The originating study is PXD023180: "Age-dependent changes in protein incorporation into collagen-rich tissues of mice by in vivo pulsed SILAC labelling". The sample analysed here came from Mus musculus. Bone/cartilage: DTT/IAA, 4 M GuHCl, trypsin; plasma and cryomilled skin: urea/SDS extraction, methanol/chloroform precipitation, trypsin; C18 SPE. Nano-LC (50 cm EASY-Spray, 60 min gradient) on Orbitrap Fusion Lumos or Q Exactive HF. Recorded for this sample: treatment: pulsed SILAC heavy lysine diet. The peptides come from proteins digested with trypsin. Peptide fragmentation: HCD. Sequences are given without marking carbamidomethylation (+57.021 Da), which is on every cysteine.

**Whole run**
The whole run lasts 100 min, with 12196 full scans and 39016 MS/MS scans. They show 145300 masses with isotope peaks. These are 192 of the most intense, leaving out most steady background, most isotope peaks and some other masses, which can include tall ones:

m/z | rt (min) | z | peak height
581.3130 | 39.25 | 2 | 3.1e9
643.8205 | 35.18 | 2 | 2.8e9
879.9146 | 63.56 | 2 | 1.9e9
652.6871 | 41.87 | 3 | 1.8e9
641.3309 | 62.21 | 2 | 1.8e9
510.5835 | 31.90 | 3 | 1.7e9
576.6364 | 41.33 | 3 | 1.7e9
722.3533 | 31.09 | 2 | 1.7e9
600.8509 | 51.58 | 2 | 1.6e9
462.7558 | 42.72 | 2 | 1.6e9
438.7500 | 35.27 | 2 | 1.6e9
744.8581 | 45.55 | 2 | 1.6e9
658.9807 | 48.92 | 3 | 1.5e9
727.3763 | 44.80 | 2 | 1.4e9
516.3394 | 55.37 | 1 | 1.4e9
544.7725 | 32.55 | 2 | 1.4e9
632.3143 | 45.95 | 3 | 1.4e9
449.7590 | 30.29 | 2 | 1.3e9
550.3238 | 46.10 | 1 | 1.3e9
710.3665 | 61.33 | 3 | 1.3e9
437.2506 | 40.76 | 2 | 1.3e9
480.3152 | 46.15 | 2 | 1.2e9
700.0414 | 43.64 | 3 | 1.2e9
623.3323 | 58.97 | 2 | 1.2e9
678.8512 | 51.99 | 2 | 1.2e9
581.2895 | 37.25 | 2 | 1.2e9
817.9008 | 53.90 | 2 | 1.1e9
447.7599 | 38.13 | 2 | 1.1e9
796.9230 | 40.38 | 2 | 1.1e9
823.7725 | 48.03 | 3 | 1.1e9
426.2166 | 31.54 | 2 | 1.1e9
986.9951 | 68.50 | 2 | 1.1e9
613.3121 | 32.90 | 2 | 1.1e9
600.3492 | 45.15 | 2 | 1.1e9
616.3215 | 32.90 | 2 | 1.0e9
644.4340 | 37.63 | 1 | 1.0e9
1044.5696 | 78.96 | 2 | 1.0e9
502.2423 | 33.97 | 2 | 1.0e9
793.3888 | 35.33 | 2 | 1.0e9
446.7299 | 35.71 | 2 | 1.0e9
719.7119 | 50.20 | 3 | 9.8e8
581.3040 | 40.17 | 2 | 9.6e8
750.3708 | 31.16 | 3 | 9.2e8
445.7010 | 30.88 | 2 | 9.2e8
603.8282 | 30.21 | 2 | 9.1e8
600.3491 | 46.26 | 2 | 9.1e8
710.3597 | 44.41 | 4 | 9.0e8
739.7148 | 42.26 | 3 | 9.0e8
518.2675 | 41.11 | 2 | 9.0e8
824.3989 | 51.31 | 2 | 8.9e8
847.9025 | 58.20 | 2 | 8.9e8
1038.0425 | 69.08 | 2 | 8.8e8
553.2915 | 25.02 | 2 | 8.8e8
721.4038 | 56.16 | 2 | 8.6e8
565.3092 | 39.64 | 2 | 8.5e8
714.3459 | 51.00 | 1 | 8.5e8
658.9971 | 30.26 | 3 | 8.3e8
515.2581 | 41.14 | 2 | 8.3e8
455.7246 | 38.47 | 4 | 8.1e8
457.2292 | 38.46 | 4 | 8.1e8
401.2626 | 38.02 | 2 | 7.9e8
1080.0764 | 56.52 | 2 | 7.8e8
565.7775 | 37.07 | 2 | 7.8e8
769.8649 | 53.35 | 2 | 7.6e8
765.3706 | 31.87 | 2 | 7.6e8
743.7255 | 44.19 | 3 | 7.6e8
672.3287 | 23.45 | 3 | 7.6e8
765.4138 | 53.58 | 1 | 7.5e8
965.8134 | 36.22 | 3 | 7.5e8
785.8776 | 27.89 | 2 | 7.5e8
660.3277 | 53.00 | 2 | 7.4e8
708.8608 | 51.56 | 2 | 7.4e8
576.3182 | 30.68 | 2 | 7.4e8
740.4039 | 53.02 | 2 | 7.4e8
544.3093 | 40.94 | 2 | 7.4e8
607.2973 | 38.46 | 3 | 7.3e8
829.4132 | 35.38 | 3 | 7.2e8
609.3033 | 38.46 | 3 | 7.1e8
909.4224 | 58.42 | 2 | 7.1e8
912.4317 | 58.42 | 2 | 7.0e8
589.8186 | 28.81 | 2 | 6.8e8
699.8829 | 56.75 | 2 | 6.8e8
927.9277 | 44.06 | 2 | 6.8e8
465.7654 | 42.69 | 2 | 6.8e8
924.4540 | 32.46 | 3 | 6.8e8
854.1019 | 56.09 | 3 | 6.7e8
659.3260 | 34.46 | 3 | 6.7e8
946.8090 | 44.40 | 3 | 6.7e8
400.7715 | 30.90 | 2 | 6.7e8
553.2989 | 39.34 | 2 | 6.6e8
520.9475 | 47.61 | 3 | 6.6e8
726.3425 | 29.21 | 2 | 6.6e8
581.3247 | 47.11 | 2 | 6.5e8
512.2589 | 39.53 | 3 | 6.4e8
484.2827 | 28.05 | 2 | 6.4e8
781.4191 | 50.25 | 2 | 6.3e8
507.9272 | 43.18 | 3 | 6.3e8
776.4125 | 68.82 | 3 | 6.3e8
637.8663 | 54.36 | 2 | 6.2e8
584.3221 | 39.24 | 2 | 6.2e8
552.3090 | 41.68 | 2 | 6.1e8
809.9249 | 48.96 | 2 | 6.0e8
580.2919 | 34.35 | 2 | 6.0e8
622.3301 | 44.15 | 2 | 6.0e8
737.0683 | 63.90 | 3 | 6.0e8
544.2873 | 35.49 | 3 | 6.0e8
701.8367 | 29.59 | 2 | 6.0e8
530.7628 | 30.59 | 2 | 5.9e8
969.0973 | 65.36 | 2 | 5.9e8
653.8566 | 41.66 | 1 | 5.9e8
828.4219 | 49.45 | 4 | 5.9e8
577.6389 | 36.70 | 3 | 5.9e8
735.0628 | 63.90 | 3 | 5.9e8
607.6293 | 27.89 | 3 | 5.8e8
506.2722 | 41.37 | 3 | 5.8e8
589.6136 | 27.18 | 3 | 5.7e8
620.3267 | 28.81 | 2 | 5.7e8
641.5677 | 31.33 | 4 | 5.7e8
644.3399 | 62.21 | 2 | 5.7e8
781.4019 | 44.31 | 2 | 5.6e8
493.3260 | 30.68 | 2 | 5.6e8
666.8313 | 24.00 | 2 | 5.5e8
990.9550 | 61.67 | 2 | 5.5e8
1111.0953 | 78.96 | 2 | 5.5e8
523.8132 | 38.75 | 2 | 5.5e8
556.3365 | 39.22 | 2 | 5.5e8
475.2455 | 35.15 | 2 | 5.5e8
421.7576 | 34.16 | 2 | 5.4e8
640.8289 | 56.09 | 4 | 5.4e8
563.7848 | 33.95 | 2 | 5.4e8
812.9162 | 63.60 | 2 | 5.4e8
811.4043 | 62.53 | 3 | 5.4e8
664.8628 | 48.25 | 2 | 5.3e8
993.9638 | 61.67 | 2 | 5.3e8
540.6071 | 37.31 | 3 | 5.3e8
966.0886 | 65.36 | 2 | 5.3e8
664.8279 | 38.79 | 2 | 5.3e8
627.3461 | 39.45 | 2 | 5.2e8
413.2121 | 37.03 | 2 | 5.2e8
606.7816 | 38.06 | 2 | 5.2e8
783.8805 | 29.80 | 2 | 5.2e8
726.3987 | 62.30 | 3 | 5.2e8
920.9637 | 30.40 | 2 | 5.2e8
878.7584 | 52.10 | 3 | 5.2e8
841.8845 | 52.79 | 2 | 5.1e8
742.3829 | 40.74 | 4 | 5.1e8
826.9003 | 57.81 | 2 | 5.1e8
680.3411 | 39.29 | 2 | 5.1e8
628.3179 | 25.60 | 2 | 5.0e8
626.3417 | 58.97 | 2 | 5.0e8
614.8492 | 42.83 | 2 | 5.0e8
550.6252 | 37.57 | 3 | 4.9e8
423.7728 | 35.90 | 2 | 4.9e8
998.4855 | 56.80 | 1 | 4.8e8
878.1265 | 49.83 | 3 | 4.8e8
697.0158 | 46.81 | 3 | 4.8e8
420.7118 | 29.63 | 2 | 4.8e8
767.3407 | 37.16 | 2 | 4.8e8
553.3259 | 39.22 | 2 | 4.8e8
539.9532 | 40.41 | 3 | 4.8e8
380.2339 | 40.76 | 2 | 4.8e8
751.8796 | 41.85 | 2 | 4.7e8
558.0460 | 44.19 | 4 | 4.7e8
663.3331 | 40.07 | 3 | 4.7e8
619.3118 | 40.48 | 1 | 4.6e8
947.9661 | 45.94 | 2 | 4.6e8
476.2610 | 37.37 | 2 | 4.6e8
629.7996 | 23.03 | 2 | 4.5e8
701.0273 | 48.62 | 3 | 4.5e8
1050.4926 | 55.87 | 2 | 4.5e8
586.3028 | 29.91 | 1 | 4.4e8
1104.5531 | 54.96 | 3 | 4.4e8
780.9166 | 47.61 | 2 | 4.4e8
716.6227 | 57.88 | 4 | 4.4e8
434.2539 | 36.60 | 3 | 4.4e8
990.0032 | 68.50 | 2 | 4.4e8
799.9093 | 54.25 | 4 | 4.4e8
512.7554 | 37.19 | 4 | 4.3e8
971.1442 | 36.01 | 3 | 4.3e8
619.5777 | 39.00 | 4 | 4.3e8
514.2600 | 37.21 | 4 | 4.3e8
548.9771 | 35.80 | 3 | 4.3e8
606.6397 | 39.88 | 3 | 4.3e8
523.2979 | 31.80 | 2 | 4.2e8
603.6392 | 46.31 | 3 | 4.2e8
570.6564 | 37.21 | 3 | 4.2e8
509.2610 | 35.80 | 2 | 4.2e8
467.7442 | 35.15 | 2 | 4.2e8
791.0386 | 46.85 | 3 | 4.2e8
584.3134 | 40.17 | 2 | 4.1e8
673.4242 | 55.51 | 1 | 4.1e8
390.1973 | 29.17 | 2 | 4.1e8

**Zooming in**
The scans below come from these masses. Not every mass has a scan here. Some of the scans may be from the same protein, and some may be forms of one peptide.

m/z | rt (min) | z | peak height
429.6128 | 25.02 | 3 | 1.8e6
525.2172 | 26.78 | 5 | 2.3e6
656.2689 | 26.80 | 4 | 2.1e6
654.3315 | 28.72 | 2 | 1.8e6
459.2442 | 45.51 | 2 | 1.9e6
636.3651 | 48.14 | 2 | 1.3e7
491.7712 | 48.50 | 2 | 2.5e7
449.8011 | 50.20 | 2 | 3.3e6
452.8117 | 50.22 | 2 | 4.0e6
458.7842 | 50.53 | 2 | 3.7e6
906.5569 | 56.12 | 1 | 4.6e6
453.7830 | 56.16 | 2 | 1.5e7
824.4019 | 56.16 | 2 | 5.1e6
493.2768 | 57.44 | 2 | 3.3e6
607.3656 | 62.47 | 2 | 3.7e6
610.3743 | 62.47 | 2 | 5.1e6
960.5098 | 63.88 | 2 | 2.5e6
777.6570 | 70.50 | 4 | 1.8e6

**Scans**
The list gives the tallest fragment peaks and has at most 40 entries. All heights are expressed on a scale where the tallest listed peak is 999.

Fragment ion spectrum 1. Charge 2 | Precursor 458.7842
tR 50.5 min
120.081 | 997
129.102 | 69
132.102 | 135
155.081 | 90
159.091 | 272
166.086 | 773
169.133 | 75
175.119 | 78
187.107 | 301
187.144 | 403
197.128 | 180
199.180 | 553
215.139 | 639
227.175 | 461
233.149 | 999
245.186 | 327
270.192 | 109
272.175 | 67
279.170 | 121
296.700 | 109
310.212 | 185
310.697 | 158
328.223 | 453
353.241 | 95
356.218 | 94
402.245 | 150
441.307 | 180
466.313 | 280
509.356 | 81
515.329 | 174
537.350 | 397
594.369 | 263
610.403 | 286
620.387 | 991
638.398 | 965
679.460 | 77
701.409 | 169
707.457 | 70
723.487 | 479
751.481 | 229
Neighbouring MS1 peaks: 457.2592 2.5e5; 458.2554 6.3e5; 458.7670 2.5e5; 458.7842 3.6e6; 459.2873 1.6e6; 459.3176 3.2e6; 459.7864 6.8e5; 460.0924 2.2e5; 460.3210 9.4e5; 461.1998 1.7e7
Match: RLPVATIF
Confidence: 99%
Source protein: Glycogen [starch] synthase, muscle (Gys1, Q9Z1E4)
Interpreted peaks:
120.08: immonium F
166.09: y1
169.13: int PV-CO
187.14: int TI-CO
197.13: int PV
215.14: int TI
270.19: b2
279.17: y2
310.21: int LPV
310.70: b6-H2O++
466.31: b4
509.36: a5
537.35: b5
610.40: a6
620.39: b6-H2O
638.40: b6
723.49: a7
751.48: b7

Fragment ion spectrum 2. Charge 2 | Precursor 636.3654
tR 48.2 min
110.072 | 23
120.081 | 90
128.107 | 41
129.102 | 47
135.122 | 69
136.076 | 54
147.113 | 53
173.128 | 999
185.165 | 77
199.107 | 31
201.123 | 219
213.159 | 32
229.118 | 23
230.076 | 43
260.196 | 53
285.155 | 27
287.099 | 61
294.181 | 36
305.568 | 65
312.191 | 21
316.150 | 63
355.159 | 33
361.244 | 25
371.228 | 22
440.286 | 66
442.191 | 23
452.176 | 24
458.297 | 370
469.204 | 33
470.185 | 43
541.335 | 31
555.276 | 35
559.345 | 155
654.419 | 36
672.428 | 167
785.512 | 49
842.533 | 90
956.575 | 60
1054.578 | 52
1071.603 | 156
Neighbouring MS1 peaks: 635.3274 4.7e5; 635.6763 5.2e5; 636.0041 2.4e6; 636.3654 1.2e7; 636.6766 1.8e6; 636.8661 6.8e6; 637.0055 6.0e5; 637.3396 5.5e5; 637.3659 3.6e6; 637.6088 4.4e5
Match: SIDNGLLTPTLK
Confidence: 99%
Source protein: Long-chain-fatty-acid--CoA ligase 1 (Acsl1, P41216)
Interpreted peaks:
129.10: y1-H2O
147.11: y1
173.13: a2
199.11: int TP
201.12: b2
229.12: int ID
230.08: int DN
260.20: y2
285.16: int NGL
287.10: int DNG
294.18: int LTP-H2O
312.19: int LTP
316.15: b3
361.24: y3
440.29: y4-H2O
458.30: y4
469.20: b5-H2O
470.19: b5-NH3
541.34: y5-H2O
559.35: y5
654.42: y6-H2O
672.43: y6
785.51: y7
842.53: y8
956.58: y9
1054.58: y10-NH3
1071.60: y10

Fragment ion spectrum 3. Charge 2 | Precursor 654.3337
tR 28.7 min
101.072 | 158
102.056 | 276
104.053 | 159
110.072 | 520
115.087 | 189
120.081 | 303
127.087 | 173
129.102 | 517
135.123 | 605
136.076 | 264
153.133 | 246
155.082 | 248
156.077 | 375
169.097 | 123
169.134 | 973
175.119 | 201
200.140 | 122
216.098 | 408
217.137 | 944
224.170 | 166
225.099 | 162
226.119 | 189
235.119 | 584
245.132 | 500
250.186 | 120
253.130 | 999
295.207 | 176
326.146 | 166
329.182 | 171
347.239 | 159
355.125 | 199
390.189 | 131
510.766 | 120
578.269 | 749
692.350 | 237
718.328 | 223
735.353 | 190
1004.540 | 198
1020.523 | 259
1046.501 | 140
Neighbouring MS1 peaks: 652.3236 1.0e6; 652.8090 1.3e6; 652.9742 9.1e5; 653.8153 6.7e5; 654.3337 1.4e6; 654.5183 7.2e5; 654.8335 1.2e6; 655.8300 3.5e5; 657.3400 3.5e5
Match: EENAEQQALAAK(+6.02)
Confidence: 30%
Next best: anything else (confidence 70%)
Source protein: Structural maintenance of chromosomes protein 3 (Smc3, Q9CW03), if the peptide is right
Interpreted peaks:
101.07: immonium Q
102.06: a1
135.12: y1-H2O
153.13: y1
224.17: y2
295.21: y3
355.13: b3-H2O

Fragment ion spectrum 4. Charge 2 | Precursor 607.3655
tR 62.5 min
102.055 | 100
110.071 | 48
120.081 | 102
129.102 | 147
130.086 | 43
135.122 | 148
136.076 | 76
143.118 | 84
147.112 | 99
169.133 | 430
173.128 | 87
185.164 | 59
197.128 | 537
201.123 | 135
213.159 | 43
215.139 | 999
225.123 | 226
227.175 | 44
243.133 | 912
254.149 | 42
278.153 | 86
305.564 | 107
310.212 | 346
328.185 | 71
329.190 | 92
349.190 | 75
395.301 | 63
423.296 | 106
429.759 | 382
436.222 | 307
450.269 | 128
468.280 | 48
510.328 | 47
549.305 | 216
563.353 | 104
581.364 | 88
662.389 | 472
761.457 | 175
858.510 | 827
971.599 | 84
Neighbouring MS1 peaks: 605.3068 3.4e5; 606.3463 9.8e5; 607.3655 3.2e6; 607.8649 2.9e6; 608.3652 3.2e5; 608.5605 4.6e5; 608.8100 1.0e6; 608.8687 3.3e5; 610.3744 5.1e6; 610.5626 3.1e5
Match: ELLPVLISAMK
Confidence: 99%
Source protein: Vinculin (Vcl, Q64727)
Interpreted peaks:
102.06: a1
129.10: y1-H2O
130.09: y1-NH3
147.11: y1
169.13: int PV-CO
173.13: int IS-CO
185.16: int VL-CO
197.13: int PV
201.12: int IS
213.16: int VL
215.14: a2
225.12: b2-H2O
227.18: int LL
243.13: b2
278.15: y2
310.21: int LPV
349.19: y3
423.30: int LLPV
429.76: y8++
436.22: y4
510.33: int PVLIS
549.31: y5
581.36: int PVLISA
662.39: y6
761.46: y7
858.51: y8
971.60: y9

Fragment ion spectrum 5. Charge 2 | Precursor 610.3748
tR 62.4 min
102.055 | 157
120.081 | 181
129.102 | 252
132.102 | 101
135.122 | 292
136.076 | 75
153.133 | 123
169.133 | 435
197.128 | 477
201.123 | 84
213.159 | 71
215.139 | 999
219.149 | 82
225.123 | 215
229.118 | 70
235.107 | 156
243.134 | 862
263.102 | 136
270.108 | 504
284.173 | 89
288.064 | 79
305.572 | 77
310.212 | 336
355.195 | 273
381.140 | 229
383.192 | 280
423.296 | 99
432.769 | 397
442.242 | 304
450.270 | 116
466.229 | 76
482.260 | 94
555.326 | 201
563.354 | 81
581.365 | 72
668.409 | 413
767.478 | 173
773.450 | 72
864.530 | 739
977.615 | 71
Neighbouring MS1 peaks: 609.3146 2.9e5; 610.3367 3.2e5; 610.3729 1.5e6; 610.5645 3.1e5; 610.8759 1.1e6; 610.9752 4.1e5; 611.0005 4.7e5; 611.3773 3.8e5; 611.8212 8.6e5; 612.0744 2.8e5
Against scan 4, the neutral mass is about 6.02 Da heavier. Recurring here: scan 4's b2. Shifted by that mass: that scan's y1 to 153.13, y2 to 284.17, y4 to 442.24, y5 to 555.33, y6 to 668.41.
Match: ELLPVLISAMK(+6.02)
Confidence: 99%
Source protein: Vinculin (Vcl, Q64727)
Interpreted peaks:
102.06: a1
135.12: y1-H2O
153.13: y1
169.13: int PV-CO
197.13: int PV
201.12: int IS
213.16: int VL
215.14: a2
225.12: b2-H2O
243.13: b2
284.17: y2
310.21: int LPV
423.30: int LLPV
432.77: y8++
442.24: y4
555.33: y5
581.37: int PVLISA
668.41: y6
767.48: y7
864.53: y8
977.62: y9

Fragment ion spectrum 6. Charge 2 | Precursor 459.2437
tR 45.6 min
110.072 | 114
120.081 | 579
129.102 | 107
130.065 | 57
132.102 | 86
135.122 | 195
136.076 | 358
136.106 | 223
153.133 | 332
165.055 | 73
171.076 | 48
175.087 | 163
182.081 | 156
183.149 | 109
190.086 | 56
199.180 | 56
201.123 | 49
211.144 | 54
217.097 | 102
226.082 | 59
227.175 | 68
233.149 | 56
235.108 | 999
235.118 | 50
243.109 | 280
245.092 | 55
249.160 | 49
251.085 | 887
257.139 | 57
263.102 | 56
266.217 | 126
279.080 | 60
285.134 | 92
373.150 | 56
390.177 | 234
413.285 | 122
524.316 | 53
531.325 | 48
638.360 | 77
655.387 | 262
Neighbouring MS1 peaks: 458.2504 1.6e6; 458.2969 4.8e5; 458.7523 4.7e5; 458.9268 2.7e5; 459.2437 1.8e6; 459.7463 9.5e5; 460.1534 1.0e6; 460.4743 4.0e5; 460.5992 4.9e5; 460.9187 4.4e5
Match: DFNQFIK(+6.02)
Confidence: 99%
Source protein: SWI/SNF-related matrix-associated actin-dependent regulator of chromatin subfamily A member 5 (Smarca5, Q91ZW3) (or a close relative)
Interpreted peaks:
120.08: immonium F
135.12: y1-H2O
136.11: y1-NH3
153.13: y1
235.11: a2
243.11: int NQ
245.09: b2-H2O
263.10: b2
266.22: y2
390.18: int FNQ
413.29: y3
524.32: y4-NH3
638.36: y5-NH3
655.39: y5

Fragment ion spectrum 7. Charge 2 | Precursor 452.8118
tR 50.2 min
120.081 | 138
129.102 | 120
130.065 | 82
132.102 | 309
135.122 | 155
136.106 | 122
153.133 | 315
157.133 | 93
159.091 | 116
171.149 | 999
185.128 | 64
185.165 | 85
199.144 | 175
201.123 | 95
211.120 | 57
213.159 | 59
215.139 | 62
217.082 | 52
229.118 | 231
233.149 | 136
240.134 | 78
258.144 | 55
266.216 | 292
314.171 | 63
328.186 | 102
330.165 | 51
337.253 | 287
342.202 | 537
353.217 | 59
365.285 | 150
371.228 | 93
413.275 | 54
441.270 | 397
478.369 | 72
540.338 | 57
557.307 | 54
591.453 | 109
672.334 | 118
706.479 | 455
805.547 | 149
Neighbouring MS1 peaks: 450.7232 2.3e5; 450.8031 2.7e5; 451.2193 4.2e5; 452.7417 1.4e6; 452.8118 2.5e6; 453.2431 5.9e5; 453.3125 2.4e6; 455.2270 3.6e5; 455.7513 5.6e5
Match: VVDLLVIK(+6.02)
Confidence: 99%
Source protein: NADH dehydrogenase [ubiquinone] 1 alpha subcomplex subunit 6 (Ndufa6, Q9CQZ5)
Interpreted peaks:
135.12: y1-H2O
136.11: y1-NH3
153.13: y1
171.15: a2
185.17: int LV-CO
199.14: b2
201.12: int DL-CO
213.16: int LV
229.12: int DL
266.22: y2
314.17: b3
328.19: int VDL
342.20: int DLL
365.29: y3
441.27: int VDLL
478.37: y4
540.34: b5
591.45: y5
706.48: y6
805.55: y7

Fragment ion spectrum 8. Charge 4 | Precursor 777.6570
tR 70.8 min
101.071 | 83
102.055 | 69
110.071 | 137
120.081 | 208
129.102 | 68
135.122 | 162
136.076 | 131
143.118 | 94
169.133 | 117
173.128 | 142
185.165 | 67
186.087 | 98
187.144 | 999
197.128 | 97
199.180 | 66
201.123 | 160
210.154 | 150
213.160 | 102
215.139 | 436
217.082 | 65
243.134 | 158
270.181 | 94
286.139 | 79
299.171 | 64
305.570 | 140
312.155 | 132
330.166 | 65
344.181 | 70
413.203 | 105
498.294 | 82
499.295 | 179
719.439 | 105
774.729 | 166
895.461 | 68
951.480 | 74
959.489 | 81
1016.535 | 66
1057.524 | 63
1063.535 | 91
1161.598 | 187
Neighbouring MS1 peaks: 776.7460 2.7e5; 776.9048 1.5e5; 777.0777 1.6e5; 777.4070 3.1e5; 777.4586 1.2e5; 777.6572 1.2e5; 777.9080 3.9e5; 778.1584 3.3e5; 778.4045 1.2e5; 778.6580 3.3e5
Match: TIESILEPVAQQISHLVIMHEEGEVDGK(+6.02)
Confidence: 60%
Next best: anything else (confidence 40%)
Source protein: Vinculin (Vcl, Q64727), if the peptide is right
Interpreted peaks:
101.07: immonium Q
102.06: immonium E
110.07: immonium H
135.12: y1-H2O
173.13: int SI-CO
185.17: int LV-CO
187.14: a2
197.13: b2-H2O
201.12: int SI
210.15: y2
213.16: int LV
215.14: b2
217.08: int ES
243.13: int IE
286.14: int GEV
299.17: int VAQ
312.16: int IES-H2O
330.17: int IES
344.18: b3
413.20: b4-H2O
774.73: y21+++
895.46: b24+++
1063.54: y19++
1161.60: y21++

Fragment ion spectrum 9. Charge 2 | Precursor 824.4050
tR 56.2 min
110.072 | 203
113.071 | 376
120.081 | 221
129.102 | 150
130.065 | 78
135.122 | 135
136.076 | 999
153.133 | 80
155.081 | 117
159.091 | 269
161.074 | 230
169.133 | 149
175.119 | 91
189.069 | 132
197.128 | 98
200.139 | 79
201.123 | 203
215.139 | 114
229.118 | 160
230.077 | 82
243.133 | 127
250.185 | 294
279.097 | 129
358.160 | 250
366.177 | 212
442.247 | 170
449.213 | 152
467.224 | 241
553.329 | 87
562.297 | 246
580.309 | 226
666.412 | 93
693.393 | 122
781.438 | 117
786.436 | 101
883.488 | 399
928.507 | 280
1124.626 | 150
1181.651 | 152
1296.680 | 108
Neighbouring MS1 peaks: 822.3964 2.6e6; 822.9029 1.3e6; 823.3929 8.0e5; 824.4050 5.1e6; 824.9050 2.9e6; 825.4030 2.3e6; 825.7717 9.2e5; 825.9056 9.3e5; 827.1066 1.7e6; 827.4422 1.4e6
Match: GMYDGPVFDLTTTPK(+6.02)
Confidence: 99%
Source protein: Dihydropyrimidinase-related protein 3 (Dpysl3, Q62188)
Interpreted peaks:
120.08: immonium F
135.12: y1-H2O
136.08: immonium Y
153.13: y1
161.07: a2
189.07: b2
250.19: y2
553.33: y5
666.41: y6
781.44: y7
928.51: y8
1124.63: y10
1181.65: y11
1296.68: y12

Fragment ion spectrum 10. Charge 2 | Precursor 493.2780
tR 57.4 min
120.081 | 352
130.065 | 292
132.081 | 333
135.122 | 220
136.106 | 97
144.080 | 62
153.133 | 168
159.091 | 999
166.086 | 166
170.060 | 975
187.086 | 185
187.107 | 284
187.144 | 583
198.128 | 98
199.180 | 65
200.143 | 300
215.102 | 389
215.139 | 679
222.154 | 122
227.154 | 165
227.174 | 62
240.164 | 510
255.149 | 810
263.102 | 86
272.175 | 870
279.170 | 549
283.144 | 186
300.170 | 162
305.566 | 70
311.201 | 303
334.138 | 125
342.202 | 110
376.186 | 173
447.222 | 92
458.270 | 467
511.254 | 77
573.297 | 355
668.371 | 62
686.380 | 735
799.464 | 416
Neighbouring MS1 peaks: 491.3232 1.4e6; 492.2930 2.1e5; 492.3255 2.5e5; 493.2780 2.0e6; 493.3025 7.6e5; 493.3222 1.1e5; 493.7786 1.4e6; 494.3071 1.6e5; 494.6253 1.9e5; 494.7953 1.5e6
Match: WLLDFASK(+6.02)
Confidence: 99%
Source protein: Long-chain-fatty-acid--CoA ligase 1 (Acsl1, P41216)
Interpreted peaks:
120.08: immonium F
135.12: y1-H2O
136.11: y1-NH3
153.13: y1
159.09: immonium W
199.18: int LL-CO
222.15: y2-H2O
227.17: int LL
240.16: y2
263.10: int DF
272.18: a2
300.17: b2
311.20: y3
334.14: int DFA
342.20: int LLD
376.19: int LDF
447.22: int LDFA
458.27: y4
573.30: y5
668.37: y6-H2O
686.38: y6
799.46: y7

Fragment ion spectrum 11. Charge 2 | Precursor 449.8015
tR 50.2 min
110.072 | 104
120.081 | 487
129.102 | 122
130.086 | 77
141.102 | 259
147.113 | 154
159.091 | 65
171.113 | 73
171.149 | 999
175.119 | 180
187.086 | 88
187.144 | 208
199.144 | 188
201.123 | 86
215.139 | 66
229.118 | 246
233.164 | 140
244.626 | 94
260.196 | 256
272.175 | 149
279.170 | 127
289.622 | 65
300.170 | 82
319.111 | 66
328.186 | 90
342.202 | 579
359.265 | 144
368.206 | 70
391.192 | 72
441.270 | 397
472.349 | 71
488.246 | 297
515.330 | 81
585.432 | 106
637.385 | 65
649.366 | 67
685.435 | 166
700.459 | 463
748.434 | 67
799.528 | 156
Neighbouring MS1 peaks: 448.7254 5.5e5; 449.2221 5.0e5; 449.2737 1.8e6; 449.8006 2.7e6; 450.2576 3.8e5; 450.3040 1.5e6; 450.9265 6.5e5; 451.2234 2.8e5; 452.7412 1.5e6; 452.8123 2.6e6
Compared with scan 7, the neutral mass is about 6.02 Da lighter. The peaks in common include that scan's b2. Shifted by that mass: that scan's y1 to 147.11, y2 to 260.20, y3 to 359.27, y4 to 472.35, y5 to 585.43.
Match: VVDLLVIK
Confidence: 99%
Source protein: NADH dehydrogenase [ubiquinone] 1 alpha subcomplex subunit 6 (Ndufa6, Q9CQZ5)
Interpreted peaks:
129.10: y1-H2O
130.09: y1-NH3
147.11: y1
171.15: a2
199.14: b2
260.20: y2
328.19: int VDL
342.20: int DLL
359.27: y3
441.27: int VDLL
472.35: y4
585.43: y5
700.46: y6
799.53: y7

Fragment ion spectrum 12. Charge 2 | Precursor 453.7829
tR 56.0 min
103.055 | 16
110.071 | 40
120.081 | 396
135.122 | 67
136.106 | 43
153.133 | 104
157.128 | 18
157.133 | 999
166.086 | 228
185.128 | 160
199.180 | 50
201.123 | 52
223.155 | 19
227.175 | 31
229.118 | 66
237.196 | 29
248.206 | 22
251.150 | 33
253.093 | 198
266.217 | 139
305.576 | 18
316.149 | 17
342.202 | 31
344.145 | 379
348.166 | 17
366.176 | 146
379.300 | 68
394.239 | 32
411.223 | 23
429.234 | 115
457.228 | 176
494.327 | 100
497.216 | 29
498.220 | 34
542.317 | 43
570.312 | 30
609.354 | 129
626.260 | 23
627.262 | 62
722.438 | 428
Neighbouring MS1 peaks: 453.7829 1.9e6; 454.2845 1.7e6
Match: AILDDLLK(+6.02)
Confidence: 99%
Source protein: Long-chain-fatty-acid--CoA ligase 1 (Acsl1, P41216)
Interpreted peaks:
135.12: y1-H2O
136.11: y1-NH3
153.13: y1
157.13: a2
185.13: b2
199.18: int IL-CO
201.12: int LD-CO
227.18: int IL
229.12: int LD
248.21: y2-H2O
266.22: y2
342.20: int ILD
344.15: int LDD
379.30: y3
457.23: int ILDD
494.33: y4
609.35: y5
722.44: y6

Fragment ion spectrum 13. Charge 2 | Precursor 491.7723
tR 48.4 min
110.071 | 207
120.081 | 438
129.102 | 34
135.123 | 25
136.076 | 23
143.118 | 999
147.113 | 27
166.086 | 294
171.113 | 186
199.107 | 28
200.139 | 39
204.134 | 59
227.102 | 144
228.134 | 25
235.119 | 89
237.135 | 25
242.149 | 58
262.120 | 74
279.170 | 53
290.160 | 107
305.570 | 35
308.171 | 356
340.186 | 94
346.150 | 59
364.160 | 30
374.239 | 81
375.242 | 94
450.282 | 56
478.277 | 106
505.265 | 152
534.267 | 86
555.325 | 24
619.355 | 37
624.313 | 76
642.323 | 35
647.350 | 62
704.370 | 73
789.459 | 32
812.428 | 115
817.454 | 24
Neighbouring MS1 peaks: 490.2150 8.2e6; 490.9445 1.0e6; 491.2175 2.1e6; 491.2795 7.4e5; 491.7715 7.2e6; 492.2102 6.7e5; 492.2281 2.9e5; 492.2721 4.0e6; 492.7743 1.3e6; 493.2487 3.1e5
Match: GIAVHPELF
Confidence: 99%
Source protein: Long-chain-fatty-acid--CoA ligase 1 (Acsl1, P41216)
Interpreted peaks:
110.07: immonium H
120.08: immonium F
143.12: a2
166.09: y1
171.11: b2
199.11: int PE-CO
227.10: int PE
235.12: int HP
237.14: int VH
242.15: b3
279.17: y2
308.17: int AVH
340.19: int PEL
346.15: int HPE-H2O
364.16: int HPE
450.28: a5
478.28: b5
505.27: y4
624.31: y5-H2O
642.32: y5
704.37: b7
789.46: a8
812.43: y7
817.45: b8

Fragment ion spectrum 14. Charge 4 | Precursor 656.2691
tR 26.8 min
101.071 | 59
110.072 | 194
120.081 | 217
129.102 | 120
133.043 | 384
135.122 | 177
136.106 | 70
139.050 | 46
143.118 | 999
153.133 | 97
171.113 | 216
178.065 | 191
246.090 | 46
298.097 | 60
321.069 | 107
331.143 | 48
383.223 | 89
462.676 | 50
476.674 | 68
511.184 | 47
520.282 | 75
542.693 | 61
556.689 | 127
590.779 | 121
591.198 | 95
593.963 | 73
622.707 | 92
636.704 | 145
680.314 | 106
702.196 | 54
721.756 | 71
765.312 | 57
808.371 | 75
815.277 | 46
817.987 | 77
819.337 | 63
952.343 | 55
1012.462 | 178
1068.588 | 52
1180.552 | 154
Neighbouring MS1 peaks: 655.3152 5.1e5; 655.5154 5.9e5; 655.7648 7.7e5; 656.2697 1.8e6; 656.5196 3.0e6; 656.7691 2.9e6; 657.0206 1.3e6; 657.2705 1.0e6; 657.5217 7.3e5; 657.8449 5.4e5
Match: AVCCEDHIHCCPAGFQCHTEK(+6.02)
Confidence: 99%
Source protein: Progranulin (Grn, P28798)
Interpreted peaks:
101.07: immonium Q
110.07: immonium H
120.08: immonium F
133.04: immonium C(cam)
135.12: y1-H2O
136.11: y1-NH3
143.12: a2
153.13: y1
171.11: b2
298.10: int HC
321.07: int CC
331.14: b3
383.22: y3
520.28: y4
590.78: y10++
680.31: y5
721.76: b11++
808.37: y6
817.99: y19+++
819.34: y13++
1012.46: y8
1180.55: y10

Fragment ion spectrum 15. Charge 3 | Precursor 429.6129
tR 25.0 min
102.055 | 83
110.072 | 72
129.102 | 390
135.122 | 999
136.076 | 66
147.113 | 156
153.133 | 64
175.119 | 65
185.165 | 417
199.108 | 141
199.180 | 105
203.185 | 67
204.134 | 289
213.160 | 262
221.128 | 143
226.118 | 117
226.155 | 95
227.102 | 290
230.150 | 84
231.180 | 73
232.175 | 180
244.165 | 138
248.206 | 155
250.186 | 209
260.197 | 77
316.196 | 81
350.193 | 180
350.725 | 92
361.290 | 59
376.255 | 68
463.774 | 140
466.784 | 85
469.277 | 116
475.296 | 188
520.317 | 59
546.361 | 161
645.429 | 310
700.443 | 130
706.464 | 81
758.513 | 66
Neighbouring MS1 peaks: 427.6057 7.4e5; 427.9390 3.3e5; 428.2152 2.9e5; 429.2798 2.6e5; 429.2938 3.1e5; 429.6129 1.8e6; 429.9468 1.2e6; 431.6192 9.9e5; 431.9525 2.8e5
Match: K(+6.02)LLK(+6.02)PEDLQGK(+6.02)
Confidence: 25%
Next best: anything else (confidence 75%)
Source protein: StAR-related lipid transfer protein 9 (Stard9, Q80TF6), if the peptide is right
Interpreted peaks:
102.06: immonium E
135.12: y1-H2O
153.13: y1
226.16: y4++
231.18: b2-NH3
248.21: b2
361.29: b3
463.77: y8++
520.32: y9++

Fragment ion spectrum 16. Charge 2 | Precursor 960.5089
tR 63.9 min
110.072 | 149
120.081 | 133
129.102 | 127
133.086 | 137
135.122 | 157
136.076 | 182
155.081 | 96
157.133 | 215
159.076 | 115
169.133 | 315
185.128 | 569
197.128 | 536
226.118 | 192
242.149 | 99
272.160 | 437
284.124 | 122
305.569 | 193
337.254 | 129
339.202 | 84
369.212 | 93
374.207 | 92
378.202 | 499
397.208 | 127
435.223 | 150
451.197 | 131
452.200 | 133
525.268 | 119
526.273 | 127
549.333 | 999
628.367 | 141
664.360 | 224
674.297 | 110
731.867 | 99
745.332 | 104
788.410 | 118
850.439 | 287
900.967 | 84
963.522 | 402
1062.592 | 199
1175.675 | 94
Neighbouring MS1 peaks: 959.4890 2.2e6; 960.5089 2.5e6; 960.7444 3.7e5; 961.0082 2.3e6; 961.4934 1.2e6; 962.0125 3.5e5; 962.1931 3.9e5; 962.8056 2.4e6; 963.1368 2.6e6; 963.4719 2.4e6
Match: IAVGSDSDLVIWDPDALK(+6.02)
Confidence: 90%
Source protein: Dihydropyrimidinase-related protein 3 (Dpysl3, Q62188)
Interpreted peaks:
135.12: y1-H2O
157.13: a2
185.13: b2
284.12: int PDA
337.25: y3
397.21: int PDAL
525.27: b6-H2O
549.33: y5
664.36: y6
745.33: b8
850.44: y7
963.52: y8
1062.59: y9
1175.68: y10

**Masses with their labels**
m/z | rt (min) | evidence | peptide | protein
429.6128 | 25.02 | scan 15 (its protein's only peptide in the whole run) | K(+6.02)LLK(+6.02)PEDLQGK(+6.02) (only a guess) | Stard9, if the peptide is right (rests on one peptide)
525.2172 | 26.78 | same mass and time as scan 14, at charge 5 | AVCCEDHIHCCPAGFQCHTEK(+6.02) | Grn
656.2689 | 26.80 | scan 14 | AVCCEDHIHCCPAGFQCHTEK(+6.02) | Grn
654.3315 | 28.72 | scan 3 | EENAEQQALAAK(+6.02) (only a guess) | Smc3, if the peptide is right
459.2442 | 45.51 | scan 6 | DFNQFIK(+6.02) | Smarca5 (or a close relative)
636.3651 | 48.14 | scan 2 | SIDNGLLTPTLK | Acsl1
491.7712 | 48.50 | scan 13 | GIAVHPELF | Acsl1
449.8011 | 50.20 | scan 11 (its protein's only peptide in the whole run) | VVDLLVIK | Ndufa6 (rests on one peptide)
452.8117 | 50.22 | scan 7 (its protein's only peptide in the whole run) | VVDLLVIK(+6.02) | Ndufa6 (rests on one peptide)
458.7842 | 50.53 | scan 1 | RLPVATIF | Gys1
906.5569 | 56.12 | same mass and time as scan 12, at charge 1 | AILDDLLK(+6.02) | Acsl1
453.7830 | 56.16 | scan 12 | AILDDLLK(+6.02) | Acsl1
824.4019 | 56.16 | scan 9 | GMYDGPVFDLTTTPK(+6.02) | Dpysl3
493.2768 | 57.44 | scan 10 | WLLDFASK(+6.02) | Acsl1
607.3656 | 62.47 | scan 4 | ELLPVLISAMK | Vcl
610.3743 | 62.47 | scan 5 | ELLPVLISAMK(+6.02) | Vcl
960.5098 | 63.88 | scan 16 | IAVGSDSDLVIWDPDALK(+6.02) | Dpysl3
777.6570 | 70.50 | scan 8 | TIESILEPVAQQISHLVIMHEEGEVDGK(+6.02) (uncertain) | Vcl, if the peptide is right

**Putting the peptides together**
- Scans 2, 10, 12 and 13: 4 peptides of Long-chain-fatty-acid--CoA ligase 1 (Acsl1, P41216). These scans cover residues 389-396, 634-641 and 656-676 of its 699 residues.
- Scans 9 and 16: 2 peptides of Dihydropyrimidinase-related protein 3 (Dpysl3, Q62188). These scans cover residues 401-418 and 497-511 of its 570 residues.